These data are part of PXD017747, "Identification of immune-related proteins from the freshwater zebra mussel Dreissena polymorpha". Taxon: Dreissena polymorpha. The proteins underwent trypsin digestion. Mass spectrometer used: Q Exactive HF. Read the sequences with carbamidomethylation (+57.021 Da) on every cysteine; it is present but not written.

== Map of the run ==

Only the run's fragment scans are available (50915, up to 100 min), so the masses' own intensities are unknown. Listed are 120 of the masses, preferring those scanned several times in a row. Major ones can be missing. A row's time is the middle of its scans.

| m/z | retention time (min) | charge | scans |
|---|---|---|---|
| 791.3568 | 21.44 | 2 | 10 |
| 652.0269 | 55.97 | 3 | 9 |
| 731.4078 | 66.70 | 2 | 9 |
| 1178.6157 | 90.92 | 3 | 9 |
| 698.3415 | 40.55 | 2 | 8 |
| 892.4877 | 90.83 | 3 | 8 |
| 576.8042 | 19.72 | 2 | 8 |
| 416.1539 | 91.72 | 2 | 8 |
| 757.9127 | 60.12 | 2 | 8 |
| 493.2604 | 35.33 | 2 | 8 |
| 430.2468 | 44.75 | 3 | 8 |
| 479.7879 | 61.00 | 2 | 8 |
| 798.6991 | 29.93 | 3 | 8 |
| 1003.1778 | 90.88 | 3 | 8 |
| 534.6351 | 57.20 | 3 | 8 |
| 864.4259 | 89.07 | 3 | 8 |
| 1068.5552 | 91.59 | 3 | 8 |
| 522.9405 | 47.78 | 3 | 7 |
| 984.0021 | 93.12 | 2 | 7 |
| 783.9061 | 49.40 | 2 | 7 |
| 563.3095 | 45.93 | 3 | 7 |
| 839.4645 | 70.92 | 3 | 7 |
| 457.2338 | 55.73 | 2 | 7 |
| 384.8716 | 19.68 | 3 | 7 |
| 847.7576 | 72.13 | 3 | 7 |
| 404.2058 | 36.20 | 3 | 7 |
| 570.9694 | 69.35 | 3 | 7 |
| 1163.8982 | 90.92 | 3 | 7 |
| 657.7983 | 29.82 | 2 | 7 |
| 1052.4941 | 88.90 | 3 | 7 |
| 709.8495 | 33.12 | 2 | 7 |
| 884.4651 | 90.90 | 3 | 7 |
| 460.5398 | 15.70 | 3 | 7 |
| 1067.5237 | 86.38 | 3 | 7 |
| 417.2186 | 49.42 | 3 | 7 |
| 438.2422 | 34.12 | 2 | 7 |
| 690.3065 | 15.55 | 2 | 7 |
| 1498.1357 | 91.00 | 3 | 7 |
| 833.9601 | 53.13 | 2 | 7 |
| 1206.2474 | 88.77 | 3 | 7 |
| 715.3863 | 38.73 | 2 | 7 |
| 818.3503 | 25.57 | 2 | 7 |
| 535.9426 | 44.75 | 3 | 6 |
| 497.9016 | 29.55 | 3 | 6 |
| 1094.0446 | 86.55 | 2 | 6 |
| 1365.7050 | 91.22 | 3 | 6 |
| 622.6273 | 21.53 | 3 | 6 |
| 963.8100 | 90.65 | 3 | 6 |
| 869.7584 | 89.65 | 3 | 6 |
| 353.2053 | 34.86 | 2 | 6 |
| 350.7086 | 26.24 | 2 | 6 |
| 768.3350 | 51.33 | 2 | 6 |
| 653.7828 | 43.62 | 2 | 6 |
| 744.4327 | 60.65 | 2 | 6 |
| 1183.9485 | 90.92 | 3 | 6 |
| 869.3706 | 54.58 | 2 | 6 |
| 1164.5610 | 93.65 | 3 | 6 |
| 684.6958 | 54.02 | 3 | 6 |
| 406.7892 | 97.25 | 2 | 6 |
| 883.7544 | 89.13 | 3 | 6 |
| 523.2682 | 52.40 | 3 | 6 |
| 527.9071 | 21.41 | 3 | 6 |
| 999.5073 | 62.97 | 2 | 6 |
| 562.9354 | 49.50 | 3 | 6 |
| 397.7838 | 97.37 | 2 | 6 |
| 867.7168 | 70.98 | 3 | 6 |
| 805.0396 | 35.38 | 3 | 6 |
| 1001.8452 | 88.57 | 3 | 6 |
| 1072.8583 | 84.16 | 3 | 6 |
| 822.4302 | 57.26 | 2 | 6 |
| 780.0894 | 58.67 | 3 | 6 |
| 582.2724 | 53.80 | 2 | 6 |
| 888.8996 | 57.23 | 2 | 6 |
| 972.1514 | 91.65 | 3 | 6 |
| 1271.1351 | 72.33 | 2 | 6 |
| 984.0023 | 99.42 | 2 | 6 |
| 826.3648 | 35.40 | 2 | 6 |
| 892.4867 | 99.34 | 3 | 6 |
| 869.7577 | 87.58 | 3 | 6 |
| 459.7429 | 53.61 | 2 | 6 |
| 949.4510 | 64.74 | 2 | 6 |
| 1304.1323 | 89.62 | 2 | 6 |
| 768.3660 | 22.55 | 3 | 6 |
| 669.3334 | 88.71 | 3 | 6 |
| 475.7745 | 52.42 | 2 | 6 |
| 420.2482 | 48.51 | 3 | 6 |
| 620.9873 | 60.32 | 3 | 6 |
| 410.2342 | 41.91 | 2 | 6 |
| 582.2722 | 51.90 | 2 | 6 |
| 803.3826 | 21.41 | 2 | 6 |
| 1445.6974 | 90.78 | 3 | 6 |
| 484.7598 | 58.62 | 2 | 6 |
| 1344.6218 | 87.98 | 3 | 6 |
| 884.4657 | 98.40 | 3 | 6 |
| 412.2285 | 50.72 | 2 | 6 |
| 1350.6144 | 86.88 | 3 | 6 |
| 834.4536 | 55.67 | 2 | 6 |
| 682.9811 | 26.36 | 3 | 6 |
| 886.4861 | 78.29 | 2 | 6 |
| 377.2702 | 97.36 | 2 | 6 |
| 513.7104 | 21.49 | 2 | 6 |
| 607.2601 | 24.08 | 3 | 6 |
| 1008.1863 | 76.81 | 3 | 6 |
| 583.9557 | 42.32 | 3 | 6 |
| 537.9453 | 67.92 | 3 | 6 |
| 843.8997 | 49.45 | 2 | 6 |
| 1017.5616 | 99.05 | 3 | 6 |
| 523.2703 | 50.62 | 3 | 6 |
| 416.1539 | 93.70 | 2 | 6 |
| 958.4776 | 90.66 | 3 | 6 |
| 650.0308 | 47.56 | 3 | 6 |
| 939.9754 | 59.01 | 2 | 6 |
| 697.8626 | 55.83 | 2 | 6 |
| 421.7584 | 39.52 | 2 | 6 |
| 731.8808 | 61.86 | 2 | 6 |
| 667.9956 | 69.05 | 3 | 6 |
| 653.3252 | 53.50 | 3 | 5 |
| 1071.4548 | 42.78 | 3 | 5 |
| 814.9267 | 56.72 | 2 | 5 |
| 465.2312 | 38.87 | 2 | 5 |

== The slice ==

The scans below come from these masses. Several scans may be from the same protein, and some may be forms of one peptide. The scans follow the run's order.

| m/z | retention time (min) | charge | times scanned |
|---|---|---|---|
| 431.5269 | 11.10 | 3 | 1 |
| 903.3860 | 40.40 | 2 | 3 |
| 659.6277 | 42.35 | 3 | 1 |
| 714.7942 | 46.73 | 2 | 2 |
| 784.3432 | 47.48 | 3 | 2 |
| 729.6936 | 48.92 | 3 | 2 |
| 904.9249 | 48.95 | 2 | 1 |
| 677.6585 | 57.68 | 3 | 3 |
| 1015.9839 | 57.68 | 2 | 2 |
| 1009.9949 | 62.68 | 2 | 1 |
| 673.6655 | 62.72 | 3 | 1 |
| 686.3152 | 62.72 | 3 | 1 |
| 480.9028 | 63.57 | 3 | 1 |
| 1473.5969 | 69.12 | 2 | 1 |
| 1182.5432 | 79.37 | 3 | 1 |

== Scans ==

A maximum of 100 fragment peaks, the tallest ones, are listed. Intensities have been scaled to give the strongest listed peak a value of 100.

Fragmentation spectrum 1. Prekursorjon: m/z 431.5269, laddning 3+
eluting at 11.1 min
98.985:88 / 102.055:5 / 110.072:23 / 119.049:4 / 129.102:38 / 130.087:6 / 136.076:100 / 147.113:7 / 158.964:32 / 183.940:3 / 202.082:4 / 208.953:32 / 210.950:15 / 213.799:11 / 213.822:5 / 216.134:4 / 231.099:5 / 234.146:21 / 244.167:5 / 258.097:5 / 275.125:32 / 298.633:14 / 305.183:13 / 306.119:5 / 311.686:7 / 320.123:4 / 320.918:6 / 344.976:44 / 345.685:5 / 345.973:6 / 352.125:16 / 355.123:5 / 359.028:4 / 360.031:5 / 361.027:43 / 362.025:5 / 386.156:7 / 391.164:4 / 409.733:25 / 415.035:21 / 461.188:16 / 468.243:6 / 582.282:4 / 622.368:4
Top candidate: HHEGYSNYASK, 99%
Fragment ions: 147.113 [y1], 234.146 [y2], 305.183 [y3], 468.243 [y4], 582.282 [y5], 275.125 [b2], 461.188 [b4], 231.099 [b4++], 129.102 [y1-H2O], 130.087 [y1-NH3], 216.134 [y2-H2O], 386.156 [b3-H2O], 102.055 [immonium E], 110.072 [immonium H], 136.076 [immonium Y]

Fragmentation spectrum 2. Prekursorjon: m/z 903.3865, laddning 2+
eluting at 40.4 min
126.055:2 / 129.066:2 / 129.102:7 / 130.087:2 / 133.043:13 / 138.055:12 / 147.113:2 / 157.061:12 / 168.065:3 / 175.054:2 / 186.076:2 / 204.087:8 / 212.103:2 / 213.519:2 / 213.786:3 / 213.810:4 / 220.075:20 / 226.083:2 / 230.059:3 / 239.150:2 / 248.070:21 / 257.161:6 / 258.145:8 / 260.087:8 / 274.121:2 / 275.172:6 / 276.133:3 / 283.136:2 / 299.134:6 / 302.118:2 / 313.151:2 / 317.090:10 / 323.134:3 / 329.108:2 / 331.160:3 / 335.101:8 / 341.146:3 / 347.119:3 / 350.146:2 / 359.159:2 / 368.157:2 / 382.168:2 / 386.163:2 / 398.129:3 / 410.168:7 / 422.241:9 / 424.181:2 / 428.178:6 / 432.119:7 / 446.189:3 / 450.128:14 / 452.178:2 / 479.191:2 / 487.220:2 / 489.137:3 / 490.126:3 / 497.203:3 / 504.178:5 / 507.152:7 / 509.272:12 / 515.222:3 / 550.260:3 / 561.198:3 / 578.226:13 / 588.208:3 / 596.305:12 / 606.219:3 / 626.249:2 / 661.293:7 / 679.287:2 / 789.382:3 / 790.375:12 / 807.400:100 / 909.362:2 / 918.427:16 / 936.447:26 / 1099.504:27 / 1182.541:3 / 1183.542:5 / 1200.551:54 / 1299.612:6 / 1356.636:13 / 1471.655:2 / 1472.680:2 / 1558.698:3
Top candidate: CSSDGVTYEPNSSFQK, 99%
Fragment ions: 147.113 [y1], 275.172 [y2], 422.241 [y3], 509.272 [y4], 596.305 [y5], 807.400 [y7], 936.447 [y8], 1099.504 [y9], 550.260 [y9++], 1200.551 [y10], 1299.612 [y11], 1356.636 [y12], 1471.655 [y13], 1558.698 [y14], 248.070 [b2], 335.101 [b3], 450.128 [b4], 507.152 [b5], 606.219 [b6], 129.102 [y1-H2O], 130.087 [y1-NH3], 257.161 [y2-H2O], 258.145 [y2-NH3], 789.382 [y7-H2O], 790.375 [y7-NH3], 918.427 [y8-H2O], 1182.541 [y10-H2O], 1183.542 [y10-NH3], 230.059 [b2-H2O], 317.090 [b3-H2O], 432.119 [b4-H2O], 489.137 [b5-H2O], 588.208 [b6-H2O], 133.043 [a1], 220.075 [a2], 578.226 [a6], 212.103 [internal PN], 260.087 [internal SDG], 276.133 [internal FQ], 299.134 [internal PNS], 323.134 [internal EPN-H2O], 341.146 [internal EPN], 347.119 [internal SSDG], 359.159 [internal SDGV], 428.178 [internal EPNS], 661.293 [internal PNSSFQ]

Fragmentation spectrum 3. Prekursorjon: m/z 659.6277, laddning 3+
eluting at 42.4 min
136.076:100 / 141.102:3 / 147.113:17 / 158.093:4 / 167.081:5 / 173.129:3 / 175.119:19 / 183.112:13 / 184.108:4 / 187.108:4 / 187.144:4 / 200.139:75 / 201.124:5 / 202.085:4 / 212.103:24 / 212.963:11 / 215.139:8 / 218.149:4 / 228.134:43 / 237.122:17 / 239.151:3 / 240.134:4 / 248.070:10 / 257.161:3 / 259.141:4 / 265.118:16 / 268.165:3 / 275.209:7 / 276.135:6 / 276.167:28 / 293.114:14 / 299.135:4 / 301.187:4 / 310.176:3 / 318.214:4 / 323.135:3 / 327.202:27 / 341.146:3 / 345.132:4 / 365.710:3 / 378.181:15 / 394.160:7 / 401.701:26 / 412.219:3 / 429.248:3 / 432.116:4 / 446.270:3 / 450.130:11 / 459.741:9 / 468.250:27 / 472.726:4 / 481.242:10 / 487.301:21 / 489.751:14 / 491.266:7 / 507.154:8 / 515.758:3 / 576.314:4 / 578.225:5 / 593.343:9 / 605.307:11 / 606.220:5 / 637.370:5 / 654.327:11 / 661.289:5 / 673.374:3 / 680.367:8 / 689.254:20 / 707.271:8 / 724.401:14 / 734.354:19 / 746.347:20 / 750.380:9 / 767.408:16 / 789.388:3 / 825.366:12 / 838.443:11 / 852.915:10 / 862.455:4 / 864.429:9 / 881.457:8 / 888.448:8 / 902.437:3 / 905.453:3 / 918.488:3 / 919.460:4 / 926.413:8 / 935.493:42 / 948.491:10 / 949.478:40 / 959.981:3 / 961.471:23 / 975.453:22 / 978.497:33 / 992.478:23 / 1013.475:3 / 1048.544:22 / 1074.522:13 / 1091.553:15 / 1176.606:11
Compared with scan 2, the neutral mass is about 171.10 Da heavier. Recurring here: that scan's b2, b4, b5, b6 and y1. Moved by the same mass: that scan's y2 to 446.270 (y3 here), y3 to 593.343 (y4 here), y4 to 680.367 (y5 here), y5 to 767.408 (y6 here), y7 to 978.497 (y8 here).
Top candidate: CSSDGVTYEPNSSFQK[Carbamyl]K, 90%
Fragment ions: 147.113 [y1], 318.214 [y2], 446.270 [y3], 593.343 [y4], 680.367 [y5], 767.408 [y6], 881.457 [y7], 978.497 [y8], 489.751 [y8++], 248.070 [b2], 450.130 [b4], 507.154 [b5], 606.220 [b6], 707.271 [b7], 301.187 [y2-NH3], 429.248 [y3-NH3], 576.314 [y4-NH3], 750.380 [y6-NH3], 864.429 [y7-NH3], 961.471 [y8-NH3], 481.242 [y8-NH3++], 432.116 [b4-H2O], 689.254 [b7-H2O], 578.225 [a6], 299.135 [internal PNS], 323.135 [internal EPN-H2O], 341.146 [internal EPN], 394.160 [internal TYE], 136.076 [immonium Y]

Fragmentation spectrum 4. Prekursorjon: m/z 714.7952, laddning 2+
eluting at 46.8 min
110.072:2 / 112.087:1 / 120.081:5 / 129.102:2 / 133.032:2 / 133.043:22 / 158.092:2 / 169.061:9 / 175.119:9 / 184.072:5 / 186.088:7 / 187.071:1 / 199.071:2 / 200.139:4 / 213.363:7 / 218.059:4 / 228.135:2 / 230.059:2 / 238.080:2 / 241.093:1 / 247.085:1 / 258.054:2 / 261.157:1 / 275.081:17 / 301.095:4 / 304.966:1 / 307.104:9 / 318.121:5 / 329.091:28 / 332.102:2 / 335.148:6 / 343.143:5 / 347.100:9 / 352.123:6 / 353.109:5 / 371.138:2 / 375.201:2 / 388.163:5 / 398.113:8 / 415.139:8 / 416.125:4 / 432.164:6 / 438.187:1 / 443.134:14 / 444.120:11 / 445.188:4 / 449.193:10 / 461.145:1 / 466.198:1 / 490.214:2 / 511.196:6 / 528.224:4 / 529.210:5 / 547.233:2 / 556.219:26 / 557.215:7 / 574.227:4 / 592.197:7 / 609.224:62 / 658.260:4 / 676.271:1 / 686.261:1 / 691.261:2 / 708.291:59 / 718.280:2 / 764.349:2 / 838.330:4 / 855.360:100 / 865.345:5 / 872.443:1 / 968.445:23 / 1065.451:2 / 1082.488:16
Top candidate: EGCNLFVCNCR, 99%
Fragment ions: 175.119 [y1], 335.148 [y2], 449.193 [y3], 609.224 [y4], 708.291 [y5], 855.360 [y6], 968.445 [y7], 1082.488 [y8], 187.071 [b2], 347.100 [b3], 461.145 [b4], 574.227 [b5], 158.092 [y1-NH3], 318.121 [y2-NH3], 432.164 [y3-NH3], 592.197 [y4-NH3], 691.261 [y5-NH3], 838.330 [y6-NH3], 1065.451 [y8-NH3], 169.061 [b2-H2O], 329.091 [b3-H2O], 443.134 [b4-H2O], 444.120 [b4-NH3], 556.219 [b5-H2O], 200.139 [internal NL-CO], 218.059 [internal GC], 228.135 [internal NL], 247.085 [internal CN-CO], 275.081 [internal CN], 332.102 [internal GCN], 375.201 [internal NLF], 388.163 [internal CNL], 445.188 [internal GCNL], 112.087 [immonium R-NH3], 120.081 [immonium F], 133.043 [immonium C(cam)]

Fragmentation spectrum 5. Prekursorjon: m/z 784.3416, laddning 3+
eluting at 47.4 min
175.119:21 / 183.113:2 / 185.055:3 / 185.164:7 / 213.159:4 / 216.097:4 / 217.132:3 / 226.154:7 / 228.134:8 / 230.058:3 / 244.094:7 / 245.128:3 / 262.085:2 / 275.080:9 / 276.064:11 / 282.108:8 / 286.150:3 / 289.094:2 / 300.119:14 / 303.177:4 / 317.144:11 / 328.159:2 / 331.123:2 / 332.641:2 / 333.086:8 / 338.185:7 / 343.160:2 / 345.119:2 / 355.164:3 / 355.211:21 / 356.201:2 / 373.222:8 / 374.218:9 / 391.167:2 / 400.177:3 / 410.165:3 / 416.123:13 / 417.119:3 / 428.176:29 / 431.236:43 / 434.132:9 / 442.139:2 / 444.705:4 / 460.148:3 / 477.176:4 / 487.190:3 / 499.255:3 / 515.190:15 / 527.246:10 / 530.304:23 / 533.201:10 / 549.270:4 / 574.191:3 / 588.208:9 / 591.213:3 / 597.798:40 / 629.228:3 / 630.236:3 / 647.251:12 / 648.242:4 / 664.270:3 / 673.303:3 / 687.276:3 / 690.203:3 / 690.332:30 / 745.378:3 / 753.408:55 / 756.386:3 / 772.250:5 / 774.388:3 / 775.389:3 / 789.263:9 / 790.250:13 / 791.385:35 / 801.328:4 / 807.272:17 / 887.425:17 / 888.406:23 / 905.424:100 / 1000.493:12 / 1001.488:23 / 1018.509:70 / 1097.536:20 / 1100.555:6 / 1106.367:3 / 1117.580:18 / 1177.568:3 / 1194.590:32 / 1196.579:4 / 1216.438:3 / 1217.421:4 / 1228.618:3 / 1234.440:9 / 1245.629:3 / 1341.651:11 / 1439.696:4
Top candidate: CDGTVNCPSDQVINTCVGAQR, 99%
Fragment ions: 175.119 [y1], 303.177 [y2], 374.218 [y3], 431.236 [y4], 530.304 [y5], 690.332 [y6], 791.385 [y7], 905.424 [y8], 1018.509 [y9], 1117.580 [y10], 1245.629 [y11], 276.064 [b2], 333.086 [b3], 434.132 [b4], 533.201 [b5], 647.251 [b6], 807.272 [b7], 1234.440 [b11], 286.150 [y2-NH3], 356.201 [y3-H2O], 673.303 [y6-NH3], 887.425 [y8-H2O], 888.406 [y8-NH3], 444.705 [y8-NH3++], 1000.493 [y9-H2O], 1001.488 [y9-NH3], 1100.555 [y10-NH3], 1228.618 [y11-NH3], 416.123 [b4-H2O], 515.190 [b5-H2O], 629.228 [b6-H2O], 789.263 [b7-H2O], 790.250 [b7-NH3], 1216.438 [b11-H2O], 1217.421 [b11-NH3], 185.164 [internal VI-CO], 213.159 [internal VI], 216.097 [internal NT], 228.134 [internal QV], 244.094 [internal DQ], 262.085 [internal TC], 275.080 [internal NC], 282.108 [internal PSD-H2O], 300.119 [internal PSD], 331.123 [internal SDQ], 343.160 [internal DQV], 428.176 [internal PSDQ], 460.148 [internal CPSD], 527.246 [internal PSDQV]
Probable second peptide in the scan: KPFPPGSSINGFYR (2+, m/z 783.91): 226.154 [b2], 373.222 [b3], 1097.536 [y10], 1194.590 [y11], 1341.651 [y12]

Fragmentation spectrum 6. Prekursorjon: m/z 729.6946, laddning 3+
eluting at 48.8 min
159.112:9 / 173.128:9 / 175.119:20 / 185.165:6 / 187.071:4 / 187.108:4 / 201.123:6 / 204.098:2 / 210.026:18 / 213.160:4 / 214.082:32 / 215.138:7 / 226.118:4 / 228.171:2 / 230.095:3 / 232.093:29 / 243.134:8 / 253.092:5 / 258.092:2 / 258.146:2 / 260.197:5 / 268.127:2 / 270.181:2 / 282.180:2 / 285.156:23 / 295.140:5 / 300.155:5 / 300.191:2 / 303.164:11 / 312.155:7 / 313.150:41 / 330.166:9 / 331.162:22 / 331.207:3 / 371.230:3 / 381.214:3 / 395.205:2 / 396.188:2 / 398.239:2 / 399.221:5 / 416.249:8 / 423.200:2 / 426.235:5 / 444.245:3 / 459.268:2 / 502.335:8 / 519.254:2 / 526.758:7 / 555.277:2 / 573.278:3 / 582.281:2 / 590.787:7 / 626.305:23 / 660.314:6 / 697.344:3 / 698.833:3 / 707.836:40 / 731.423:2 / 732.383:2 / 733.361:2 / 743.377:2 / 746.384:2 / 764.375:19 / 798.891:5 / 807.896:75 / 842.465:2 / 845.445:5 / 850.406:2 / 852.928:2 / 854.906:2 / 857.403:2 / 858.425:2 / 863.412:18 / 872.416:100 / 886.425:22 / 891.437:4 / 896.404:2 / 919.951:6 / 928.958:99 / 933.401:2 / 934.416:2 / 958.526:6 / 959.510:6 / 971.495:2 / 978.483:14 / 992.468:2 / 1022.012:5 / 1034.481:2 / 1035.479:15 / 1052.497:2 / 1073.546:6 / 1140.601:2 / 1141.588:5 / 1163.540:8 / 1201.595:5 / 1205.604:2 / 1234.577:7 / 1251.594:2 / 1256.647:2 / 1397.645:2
Top candidate: SGSVIESLYAQGSGTGSSSTRR, 99%
Fragment ions: 175.119 [y1], 1052.497 [y11], 526.758 [y11++], 590.787 [y12++], 1251.594 [y13], 626.305 [y13++], 707.836 [y14++], 764.375 [y15++], 807.896 [y16++], 872.416 [y17++], 928.958 [y18++], 978.483 [y19++], 1022.012 [y20++], 232.093 [b3], 331.162 [b4], 444.245 [b5], 660.314 [b7], 732.383 [y7-H2O], 733.361 [y7-NH3], 891.437 [y9-NH3], 1035.479 [y11-NH3], 1163.540 [y12-NH3], 582.281 [y12-NH3++], 1234.577 [y13-NH3], 1397.645 [y14-NH3], 698.833 [y14-H2O++], 798.891 [y16-H2O++], 863.412 [y17-H2O++], 919.951 [y18-H2O++], 214.082 [b3-H2O], 313.150 [b4-H2O], 426.235 [b5-H2O], 555.277 [b6-H2O], 204.098 [a3], 303.164 [a4], 416.249 [a5], 159.112 [internal SV-CO], 173.128 [internal SL-CO], 185.165 [internal VI-CO], 187.108 [internal SV], 201.123 [internal SL], 213.160 [internal VI], 215.138 [internal IE-CO], 243.134 [internal IE], 282.180 [internal SVI-H2O], 300.191 [internal SVI], 312.155 [internal IES-H2O], 330.166 [internal IES]

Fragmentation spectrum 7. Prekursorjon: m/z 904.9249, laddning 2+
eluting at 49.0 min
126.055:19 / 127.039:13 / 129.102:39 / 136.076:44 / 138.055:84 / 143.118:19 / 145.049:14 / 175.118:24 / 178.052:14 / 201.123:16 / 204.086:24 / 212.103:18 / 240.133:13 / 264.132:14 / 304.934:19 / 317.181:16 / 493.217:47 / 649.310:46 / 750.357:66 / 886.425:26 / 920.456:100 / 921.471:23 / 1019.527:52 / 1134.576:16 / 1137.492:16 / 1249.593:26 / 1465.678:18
Top candidate: GISSGSADDVGITGVGTCR, 90%
Fragment ions: 175.118 [y1], 493.217 [y4], 649.310 [y6], 750.357 [y7], 920.456 [y9], 1019.527 [y10], 1134.576 [y11], 1249.593 [y12], 240.133 [b3-H2O], 143.118 [a2], 201.123 [internal IS]

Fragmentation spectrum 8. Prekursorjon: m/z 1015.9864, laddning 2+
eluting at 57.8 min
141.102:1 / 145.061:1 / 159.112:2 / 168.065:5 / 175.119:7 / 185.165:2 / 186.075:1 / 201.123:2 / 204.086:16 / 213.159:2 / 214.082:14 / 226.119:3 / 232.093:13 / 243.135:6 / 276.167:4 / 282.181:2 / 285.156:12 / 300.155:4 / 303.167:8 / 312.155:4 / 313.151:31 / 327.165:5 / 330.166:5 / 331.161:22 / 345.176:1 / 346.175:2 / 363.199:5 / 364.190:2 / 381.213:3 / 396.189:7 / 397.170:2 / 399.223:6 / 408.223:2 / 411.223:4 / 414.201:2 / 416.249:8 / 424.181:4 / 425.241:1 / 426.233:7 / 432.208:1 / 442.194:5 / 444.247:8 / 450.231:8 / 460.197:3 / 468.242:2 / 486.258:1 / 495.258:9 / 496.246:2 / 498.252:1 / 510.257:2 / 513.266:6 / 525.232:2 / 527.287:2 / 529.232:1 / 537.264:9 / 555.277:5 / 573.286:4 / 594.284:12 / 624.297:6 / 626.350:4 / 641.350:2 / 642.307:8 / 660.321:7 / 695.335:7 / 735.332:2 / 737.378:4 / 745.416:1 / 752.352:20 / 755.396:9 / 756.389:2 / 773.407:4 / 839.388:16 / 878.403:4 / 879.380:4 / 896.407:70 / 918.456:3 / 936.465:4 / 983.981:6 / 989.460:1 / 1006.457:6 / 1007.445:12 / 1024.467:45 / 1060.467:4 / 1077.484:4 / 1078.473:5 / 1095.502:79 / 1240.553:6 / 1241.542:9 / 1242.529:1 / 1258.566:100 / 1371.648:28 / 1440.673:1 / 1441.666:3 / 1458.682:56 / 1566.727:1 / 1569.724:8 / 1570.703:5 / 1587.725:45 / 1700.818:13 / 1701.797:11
Against scan 6, this peptide measures about 156.10 Da lighter. Recurring here: scan 6's b3, b4, b5, b7 and y1. Moved by the same mass: scan 6's y11 to 896.407 (y10 here), y13 to 1095.502 (y12 here).
Top candidate: SGSVIESLYAQGSGTGSSSTR, 99%
Fragment ions: 175.119 [y1], 276.167 [y2], 363.199 [y3], 450.231 [y4], 537.264 [y5], 594.284 [y6], 695.335 [y7], 752.352 [y8], 839.388 [y9], 896.407 [y10], 1024.467 [y11], 1095.502 [y12], 1258.566 [y13], 1371.648 [y14], 1458.682 [y15], 1587.725 [y16], 1700.818 [y17], 145.061 [b2], 232.093 [b3], 331.161 [b4], 444.247 [b5], 573.286 [b6], 660.321 [b7], 773.407 [b8], 936.465 [b9], 346.175 [y3-NH3], 735.332 [y8-NH3], 878.403 [y10-H2O], 879.380 [y10-NH3], 1006.457 [y11-H2O], 1007.445 [y11-NH3], 1077.484 [y12-H2O], 1078.473 [y12-NH3], 1240.553 [y13-H2O], 1241.542 [y13-NH3], 1440.673 [y15-H2O], 1441.666 [y15-NH3], 1569.724 [y16-H2O], 1570.703 [y16-NH3], 214.082 [b3-H2O], 313.151 [b4-H2O], 426.233 [b5-H2O], 555.277 [b6-H2O], 642.307 [b7-H2O], 755.396 [b8-H2O], 918.456 [b9-H2O], 303.167 [a4], 416.249 [a5], 185.165 [internal VI-CO], 201.123 [internal SL], 213.159 [internal VI], 243.135 [internal IE], 312.155 [internal IES-H2O], 330.166 [internal IES]

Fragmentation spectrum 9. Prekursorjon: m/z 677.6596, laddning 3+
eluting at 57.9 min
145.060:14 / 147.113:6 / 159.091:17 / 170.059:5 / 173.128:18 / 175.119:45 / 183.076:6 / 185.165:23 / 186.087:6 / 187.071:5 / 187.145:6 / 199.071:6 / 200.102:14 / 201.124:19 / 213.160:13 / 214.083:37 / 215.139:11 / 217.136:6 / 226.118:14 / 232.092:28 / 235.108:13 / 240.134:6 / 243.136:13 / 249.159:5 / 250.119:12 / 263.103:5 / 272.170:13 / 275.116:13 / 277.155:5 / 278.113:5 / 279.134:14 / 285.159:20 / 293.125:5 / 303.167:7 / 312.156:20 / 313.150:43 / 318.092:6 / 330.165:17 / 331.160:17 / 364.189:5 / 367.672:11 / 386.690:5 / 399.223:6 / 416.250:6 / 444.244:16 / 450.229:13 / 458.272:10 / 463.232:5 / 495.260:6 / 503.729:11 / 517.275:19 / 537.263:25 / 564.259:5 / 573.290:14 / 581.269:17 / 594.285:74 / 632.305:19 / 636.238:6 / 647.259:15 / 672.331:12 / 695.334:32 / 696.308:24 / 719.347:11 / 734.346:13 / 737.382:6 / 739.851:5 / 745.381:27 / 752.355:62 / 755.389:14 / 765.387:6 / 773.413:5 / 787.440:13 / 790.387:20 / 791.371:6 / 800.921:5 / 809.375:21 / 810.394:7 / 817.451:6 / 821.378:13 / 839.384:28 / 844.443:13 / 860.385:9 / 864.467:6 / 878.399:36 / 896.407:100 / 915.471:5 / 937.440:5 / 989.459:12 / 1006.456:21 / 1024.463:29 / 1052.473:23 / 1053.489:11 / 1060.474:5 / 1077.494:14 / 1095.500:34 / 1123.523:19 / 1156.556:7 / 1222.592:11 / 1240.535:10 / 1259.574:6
The same neutral mass as scan 8, at another charge and at about the same time. The peaks in common include scan 8's y5, y6, y7, y8, y9, y10, y11 and y12.
Top candidate: SGSVIESLYAQGSGTGSSSTR, 99%
Fragment ions: 175.119 [y1], 450.229 [y4], 537.263 [y5], 594.285 [y6], 695.334 [y7], 752.355 [y8], 839.384 [y9], 896.407 [y10], 1024.463 [y11], 1095.500 [y12], 145.060 [b2], 232.092 [b3], 331.160 [b4], 444.244 [b5], 573.290 [b6], 773.413 [b8], 734.346 [y8-H2O], 367.672 [y8-H2O++], 821.378 [y9-H2O], 878.399 [y10-H2O], 1006.456 [y11-H2O], 503.729 [y11-H2O++], 1077.494 [y12-H2O], 214.083 [b3-H2O], 313.150 [b4-H2O], 755.389 [b8-H2O], 303.167 [a4], 416.250 [a5], 173.128 [internal SL-CO], 185.165 [internal VI-CO], 186.087 [internal QG], 200.102 [internal AQ], 201.124 [internal SL], 213.160 [internal VI], 215.139 [internal IE-CO], 235.108 [internal YA], 243.136 [internal IE], 249.159 [internal LY-CO], 277.155 [internal LY], 312.156 [internal IES-H2O], 330.165 [internal IES], 364.189 [internal SLY]
Probable second peptide in the scan: RYPGGSTAFDAVIDGTTM[Oxidation]R (3+, m/z 677.66): 581.269 [y5], 719.347 [b7], 790.387 [b8], 1052.473 [b10], 1123.523 [b11], 1222.592 [b12]

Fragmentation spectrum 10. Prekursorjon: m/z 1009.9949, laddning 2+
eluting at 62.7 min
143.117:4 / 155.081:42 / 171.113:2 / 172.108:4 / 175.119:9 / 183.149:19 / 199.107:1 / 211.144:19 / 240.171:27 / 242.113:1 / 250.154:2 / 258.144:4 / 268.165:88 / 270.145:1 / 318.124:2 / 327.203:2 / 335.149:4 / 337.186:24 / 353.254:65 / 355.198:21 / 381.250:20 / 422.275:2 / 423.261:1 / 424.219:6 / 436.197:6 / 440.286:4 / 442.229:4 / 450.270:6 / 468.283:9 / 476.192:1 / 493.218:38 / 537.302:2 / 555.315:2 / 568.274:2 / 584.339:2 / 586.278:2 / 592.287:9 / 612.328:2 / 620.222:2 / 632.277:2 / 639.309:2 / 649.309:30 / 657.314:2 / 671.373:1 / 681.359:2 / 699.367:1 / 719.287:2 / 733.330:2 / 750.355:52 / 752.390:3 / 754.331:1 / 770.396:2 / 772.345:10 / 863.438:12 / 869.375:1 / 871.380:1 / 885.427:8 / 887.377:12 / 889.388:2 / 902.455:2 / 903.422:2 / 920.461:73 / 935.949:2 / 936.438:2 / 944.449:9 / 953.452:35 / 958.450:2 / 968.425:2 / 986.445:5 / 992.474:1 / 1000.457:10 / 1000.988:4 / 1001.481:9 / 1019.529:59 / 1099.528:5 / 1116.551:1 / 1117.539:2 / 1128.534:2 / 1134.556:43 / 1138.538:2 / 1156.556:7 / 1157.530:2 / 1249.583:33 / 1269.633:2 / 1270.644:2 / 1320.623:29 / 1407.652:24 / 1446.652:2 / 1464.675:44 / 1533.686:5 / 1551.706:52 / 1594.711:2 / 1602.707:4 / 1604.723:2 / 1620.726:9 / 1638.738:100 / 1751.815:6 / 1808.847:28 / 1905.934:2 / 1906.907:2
Against scan 7, this peptide measures about 210.14 Da heavier. Shared peaks include scan 7's y1, y4, y6, y7, y9, y10, y11 and y12.
Top candidate: LPGISSGSADDVGITGVGTCR, 99%
Fragment ions: 175.119 [y1], 335.149 [y2], 436.197 [y3], 493.218 [y4], 592.287 [y5], 649.309 [y6], 750.355 [y7], 863.438 [y8], 920.461 [y9], 1019.529 [y10], 1134.556 [y11], 1249.583 [y12], 1320.623 [y13], 1407.652 [y14], 1464.675 [y15], 1551.706 [y16], 1638.738 [y17], 1751.815 [y18], 1808.847 [y19], 953.452 [y20++], 211.144 [b2], 268.165 [b3], 381.250 [b4], 468.283 [b5], 555.315 [b6], 699.367 [b8], 885.427 [b10], 1000.457 [b11], 1099.528 [b12], 1156.556 [b13], 1269.633 [b14], 318.124 [y2-NH3], 476.192 [y4-NH3], 632.277 [y6-NH3], 733.330 [y7-NH3], 902.455 [y9-H2O], 1116.551 [y11-H2O], 1117.539 [y11-NH3], 1446.652 [y15-H2O], 1533.686 [y16-H2O], 1620.726 [y17-H2O], 944.449 [y20-H2O++], 250.154 [b3-H2O], 450.270 [b5-H2O], 537.302 [b6-H2O], 681.359 [b8-H2O], 752.390 [b9-H2O], 1138.538 [b13-H2O], 183.149 [a2], 240.171 [a3], 353.254 [a4], 440.286 [a5], 671.373 [a8], 1000.988 [precursor-H2O++], 1001.481 [precursor-NH3++], 143.117 [internal GI-CO], 155.081 [internal PG], 171.113 [internal GI], 258.144 [internal GIS], 355.198 [internal PGIS], 442.229 [internal PGISS], 1270.644 [b14 isotope]

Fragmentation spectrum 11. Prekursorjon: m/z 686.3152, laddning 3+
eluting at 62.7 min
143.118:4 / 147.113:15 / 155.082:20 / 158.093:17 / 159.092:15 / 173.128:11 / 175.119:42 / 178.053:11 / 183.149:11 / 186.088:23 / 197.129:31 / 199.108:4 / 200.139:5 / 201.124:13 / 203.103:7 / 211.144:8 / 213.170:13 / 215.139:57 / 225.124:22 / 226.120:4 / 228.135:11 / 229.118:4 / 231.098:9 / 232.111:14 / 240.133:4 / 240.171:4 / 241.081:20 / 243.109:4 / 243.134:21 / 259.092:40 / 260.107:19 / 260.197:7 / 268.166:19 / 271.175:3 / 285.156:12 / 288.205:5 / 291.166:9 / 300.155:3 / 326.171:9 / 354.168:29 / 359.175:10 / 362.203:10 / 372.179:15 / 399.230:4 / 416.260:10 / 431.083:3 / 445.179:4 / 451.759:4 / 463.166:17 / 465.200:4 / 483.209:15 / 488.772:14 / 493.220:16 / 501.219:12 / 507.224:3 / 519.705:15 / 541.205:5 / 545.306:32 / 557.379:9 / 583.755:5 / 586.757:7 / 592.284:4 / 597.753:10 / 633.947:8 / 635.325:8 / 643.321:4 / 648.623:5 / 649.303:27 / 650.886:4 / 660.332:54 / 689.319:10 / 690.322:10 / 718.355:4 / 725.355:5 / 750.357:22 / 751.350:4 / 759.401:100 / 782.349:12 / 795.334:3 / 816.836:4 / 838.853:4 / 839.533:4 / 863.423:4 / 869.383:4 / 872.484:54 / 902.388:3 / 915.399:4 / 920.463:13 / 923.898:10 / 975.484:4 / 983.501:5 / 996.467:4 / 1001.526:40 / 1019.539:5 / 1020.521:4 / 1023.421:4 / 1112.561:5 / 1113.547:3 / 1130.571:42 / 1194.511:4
Relative to scan 10, the neutral mass is about 37.95 Da heavier. Shared peaks include scan 10's b3, y1, y4, y5, y6, y7, y9 and y10. Shifted by that mass: that scan's b13 to 1194.511.
Top candidate: LPGISSGSADDVGITGVGTCR, carrying a calcium ion in place of two protons (+37.947 Da) at an undetermined site, 90%
Fragment ions: 175.119 [y1], 493.220 [y4], 592.284 [y5], 649.303 [y6], 750.357 [y7], 920.463 [y9], 1019.539 [y10], 586.757 [y11++], 795.334 [y16++], 838.853 [y17++], 923.898 [y19++], 648.623 [y20+++], 211.144 [b2], 268.166 [b3], 1194.511 [b13], 158.093 [y1-NH3], 1001.526 [y10-H2O], 915.399 [y19-NH3++], 183.149 [a2], 240.171 [a3]

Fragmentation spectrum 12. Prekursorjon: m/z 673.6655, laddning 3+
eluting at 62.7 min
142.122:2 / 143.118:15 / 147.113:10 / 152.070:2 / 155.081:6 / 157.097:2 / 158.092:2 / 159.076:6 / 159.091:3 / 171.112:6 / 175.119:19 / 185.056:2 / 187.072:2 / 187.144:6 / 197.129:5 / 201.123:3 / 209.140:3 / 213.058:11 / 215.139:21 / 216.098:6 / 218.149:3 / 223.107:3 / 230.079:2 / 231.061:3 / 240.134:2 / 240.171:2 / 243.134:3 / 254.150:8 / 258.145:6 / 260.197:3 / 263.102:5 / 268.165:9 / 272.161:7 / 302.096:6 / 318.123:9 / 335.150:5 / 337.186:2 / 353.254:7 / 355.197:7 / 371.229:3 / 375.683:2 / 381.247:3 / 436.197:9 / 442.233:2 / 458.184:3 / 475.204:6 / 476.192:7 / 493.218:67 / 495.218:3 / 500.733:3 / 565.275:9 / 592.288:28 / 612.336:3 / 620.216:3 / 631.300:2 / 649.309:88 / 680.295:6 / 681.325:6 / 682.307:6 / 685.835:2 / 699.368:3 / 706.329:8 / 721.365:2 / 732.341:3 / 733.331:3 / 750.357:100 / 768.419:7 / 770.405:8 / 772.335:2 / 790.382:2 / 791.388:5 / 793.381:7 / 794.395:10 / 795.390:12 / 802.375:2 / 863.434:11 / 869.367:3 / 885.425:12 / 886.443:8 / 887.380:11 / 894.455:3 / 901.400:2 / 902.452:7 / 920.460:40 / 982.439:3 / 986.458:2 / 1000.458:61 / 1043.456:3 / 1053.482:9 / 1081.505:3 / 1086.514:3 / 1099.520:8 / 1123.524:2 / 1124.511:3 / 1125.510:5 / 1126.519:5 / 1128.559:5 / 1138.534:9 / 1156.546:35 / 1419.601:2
Same neutral mass as scan 10, in a different charge state and at about the same time. Shared peaks include scan 10's y2, y3, y4, y5, y6, y7, y8 and y9.
Top candidate: LPGISSGSADDVGITGVGTCR, 99%
Fragment ions: 175.119 [y1], 335.150 [y2], 436.197 [y3], 493.218 [y4], 592.288 [y5], 649.309 [y6], 750.357 [y7], 375.683 [y7++], 863.434 [y8], 920.460 [y9], 268.165 [b3], 381.247 [b4], 612.336 [b7], 699.368 [b8], 770.405 [b9], 885.425 [b10], 1000.458 [b11], 1099.520 [b12], 1156.546 [b13], 158.092 [y1-NH3], 318.123 [y2-NH3], 475.204 [y4-H2O], 476.192 [y4-NH3], 631.300 [y6-H2O], 732.341 [y7-H2O], 733.331 [y7-NH3], 902.452 [y9-H2O], 982.439 [b11-H2O], 1138.534 [b13-H2O], 240.171 [a3], 353.254 [a4], 1128.559 [a13], 143.118 [internal GI-CO], 155.081 [internal PG], 157.097 [internal VG], 159.076 [internal SA], 171.112 [internal GI], 187.072 [internal AD], 187.144 [internal IT-CO], 197.129 [internal IT-H2O], 201.123 [internal IS], 215.139 [internal IT], 216.098 [internal GSA], 231.061 [internal DD], 240.134 [internal GIS-H2O], 254.150 [internal GIT-H2O], 258.145 [internal GIS], 272.161 [internal GIT], 302.096 [internal ADD], 355.197 [internal PGIS], 371.229 [internal VGIT], 442.233 [internal PGISS]

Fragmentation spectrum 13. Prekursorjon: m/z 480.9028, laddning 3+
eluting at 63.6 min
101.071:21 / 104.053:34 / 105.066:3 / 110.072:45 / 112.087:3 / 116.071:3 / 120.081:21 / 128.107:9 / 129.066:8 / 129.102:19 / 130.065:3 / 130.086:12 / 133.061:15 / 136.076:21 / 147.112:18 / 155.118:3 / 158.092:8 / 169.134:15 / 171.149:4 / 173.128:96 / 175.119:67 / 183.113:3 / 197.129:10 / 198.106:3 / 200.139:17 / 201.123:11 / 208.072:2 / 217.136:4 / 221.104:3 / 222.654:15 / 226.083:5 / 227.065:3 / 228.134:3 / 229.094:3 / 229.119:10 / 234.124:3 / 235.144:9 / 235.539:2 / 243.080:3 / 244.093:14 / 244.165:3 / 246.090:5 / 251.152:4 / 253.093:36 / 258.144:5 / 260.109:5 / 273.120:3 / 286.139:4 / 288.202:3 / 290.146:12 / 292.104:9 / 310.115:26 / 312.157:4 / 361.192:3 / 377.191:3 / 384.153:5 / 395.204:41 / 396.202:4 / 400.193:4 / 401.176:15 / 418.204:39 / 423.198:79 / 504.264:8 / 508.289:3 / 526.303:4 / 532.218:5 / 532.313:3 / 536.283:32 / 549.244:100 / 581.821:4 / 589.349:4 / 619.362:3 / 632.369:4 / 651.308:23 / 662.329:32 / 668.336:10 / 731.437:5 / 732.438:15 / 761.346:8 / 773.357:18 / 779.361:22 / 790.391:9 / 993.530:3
Top candidate: HDGIIDQLMQDR, 99%
Fragment ions: 175.119 [y1], 290.146 [y2], 418.204 [y3], 549.244 [y4], 662.329 [y5], 790.391 [y6], 253.093 [b2], 310.115 [b3], 423.198 [b4], 536.283 [b5], 651.308 [b6], 779.361 [b7], 158.092 [y1-NH3], 273.120 [y2-NH3], 400.193 [y3-H2O], 401.176 [y3-NH3], 532.218 [y4-NH3], 773.357 [y6-NH3], 292.104 [b3-H2O], 395.204 [a4], 508.289 [a5], 201.123 [internal ID-CO], 229.119 [internal ID], 244.093 [internal DQ], 260.109 [internal MQ], 286.139 [internal DGI], 101.071 [immonium Q], 104.053 [immonium M], 110.072 [immonium H], 112.087 [immonium R-NH3]

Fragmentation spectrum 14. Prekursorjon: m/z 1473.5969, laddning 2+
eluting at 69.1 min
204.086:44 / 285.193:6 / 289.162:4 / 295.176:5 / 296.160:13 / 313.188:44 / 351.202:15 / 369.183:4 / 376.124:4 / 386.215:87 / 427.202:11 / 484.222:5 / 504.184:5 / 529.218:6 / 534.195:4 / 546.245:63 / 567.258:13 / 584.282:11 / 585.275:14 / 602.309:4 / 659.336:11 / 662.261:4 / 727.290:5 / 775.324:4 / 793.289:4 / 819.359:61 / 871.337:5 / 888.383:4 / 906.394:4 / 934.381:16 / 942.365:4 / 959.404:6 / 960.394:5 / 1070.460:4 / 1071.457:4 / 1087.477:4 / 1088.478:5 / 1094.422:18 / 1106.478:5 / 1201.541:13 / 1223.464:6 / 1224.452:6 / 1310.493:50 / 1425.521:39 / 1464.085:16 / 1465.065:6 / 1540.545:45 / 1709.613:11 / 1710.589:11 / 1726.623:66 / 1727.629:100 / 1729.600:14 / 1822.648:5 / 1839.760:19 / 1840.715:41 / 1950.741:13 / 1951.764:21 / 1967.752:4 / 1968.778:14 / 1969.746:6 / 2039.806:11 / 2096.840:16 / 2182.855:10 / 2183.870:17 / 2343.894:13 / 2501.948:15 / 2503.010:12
Top candidate: none found

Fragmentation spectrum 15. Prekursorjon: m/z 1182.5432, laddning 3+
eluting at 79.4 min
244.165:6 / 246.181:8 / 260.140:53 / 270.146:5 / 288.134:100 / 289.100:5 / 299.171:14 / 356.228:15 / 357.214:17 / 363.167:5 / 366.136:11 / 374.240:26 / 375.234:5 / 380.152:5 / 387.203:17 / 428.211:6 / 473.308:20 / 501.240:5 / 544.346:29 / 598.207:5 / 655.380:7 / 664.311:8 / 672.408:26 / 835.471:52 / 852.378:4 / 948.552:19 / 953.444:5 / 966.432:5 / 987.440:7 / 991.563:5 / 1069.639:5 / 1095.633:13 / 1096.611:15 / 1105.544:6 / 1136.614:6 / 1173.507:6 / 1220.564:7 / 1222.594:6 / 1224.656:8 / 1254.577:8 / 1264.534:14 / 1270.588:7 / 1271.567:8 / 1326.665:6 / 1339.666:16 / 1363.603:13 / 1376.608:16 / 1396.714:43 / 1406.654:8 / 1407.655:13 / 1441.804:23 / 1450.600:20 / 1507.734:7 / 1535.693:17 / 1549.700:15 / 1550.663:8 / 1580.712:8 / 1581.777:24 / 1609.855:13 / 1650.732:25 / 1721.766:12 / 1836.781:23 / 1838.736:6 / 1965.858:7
Top candidate: TWVNYGLDRDWEDADQGQGDEFLYQAVQVK, 99%
Fragment ions: 246.181 [y2], 374.240 [y3], 473.308 [y4], 544.346 [y5], 672.408 [y6], 835.471 [y7], 948.552 [y8], 1095.633 [y9], 1224.656 [y10], 1396.714 [y12], 1581.777 [y14], 288.134 [b2], 387.203 [b3], 501.240 [b4], 664.311 [b5], 1105.544 [b9], 1220.564 [b10], 1406.654 [b11], 1535.693 [b12], 1650.732 [b13], 1721.766 [b14], 1836.781 [b15], 356.228 [y3-H2O], 357.214 [y3-NH3], 655.380 [y6-NH3], 1507.734 [y13-NH3], 852.378 [b14-H2O++], 260.140 [a2], 299.171 [internal QAV], 363.167 [internal YQA], 1407.655 [b11 isotope]

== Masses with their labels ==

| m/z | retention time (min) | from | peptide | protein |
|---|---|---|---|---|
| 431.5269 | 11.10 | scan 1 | HHEGYSNYASK | alpha-L-fucosidase (A0A9D4GP93) |
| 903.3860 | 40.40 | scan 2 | CSSDGVTYEPNSSFQK | Uncharacterized protein (A0A9D4M2D1) |
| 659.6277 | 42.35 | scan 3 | CSSDGVTYEPNSSFQK[Carbamyl]K | Uncharacterized protein (A0A9D4M2D1) |
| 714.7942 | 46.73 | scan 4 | EGCNLFVCNCR | Uncharacterized protein (A0A9D4M2D1) |
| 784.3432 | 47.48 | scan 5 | CDGTVNCPSDQVINTCVGAQR | Uncharacterized protein (A0A9D4M2D1) |
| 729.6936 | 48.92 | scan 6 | SGSVIESLYAQGSGTGSSSTRR | Uncharacterized protein (A0A9D4M2D1) |
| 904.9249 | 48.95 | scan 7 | GISSGSADDVGITGVGTCR | Uncharacterized protein (A0A9D4M2D1) |
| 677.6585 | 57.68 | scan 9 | SGSVIESLYAQGSGTGSSSTR | Uncharacterized protein (A0A9D4M2D1) |
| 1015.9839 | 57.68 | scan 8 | SGSVIESLYAQGSGTGSSSTR | Uncharacterized protein (A0A9D4M2D1) |
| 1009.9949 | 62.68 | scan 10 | LPGISSGSADDVGITGVGTCR | Uncharacterized protein (A0A9D4M2D1) |
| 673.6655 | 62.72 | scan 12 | LPGISSGSADDVGITGVGTCR | Uncharacterized protein (A0A9D4M2D1) |
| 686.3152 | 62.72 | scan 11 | LPGISSGSADDVGITGVGTCR and a calcium ion in place of two protons (+37.947 Da), position not fixed by the fragments | Uncharacterized protein (A0A9D4M2D1) |
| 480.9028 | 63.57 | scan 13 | HDGIIDQLMQDR | alpha-L-fucosidase (A0A9D4GP93) |
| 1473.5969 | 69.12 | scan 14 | no label | - |
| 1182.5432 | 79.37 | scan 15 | TWVNYGLDRDWEDADQGQGDEFLYQAVQVK | Aldehyde dehydrogenase domain-containing protein (A0A9D4HNS4) |

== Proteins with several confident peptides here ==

- Scans 1 and 13: 2 peptides of alpha-L-fucosidase (DPMN_120771, A0A9D4GP93). These scans cover residues 128-138 and 334-345 of its 492 residues.
- Scans 2, 3, 4, 5, 6, 7, 8, 9, 10, 11 and 12: 8 peptides of Uncharacterized protein (DPMN_031328, A0A9D4M2D1). These scans cover residues 9-30, 38-86 and 131-151 of its 179 residues.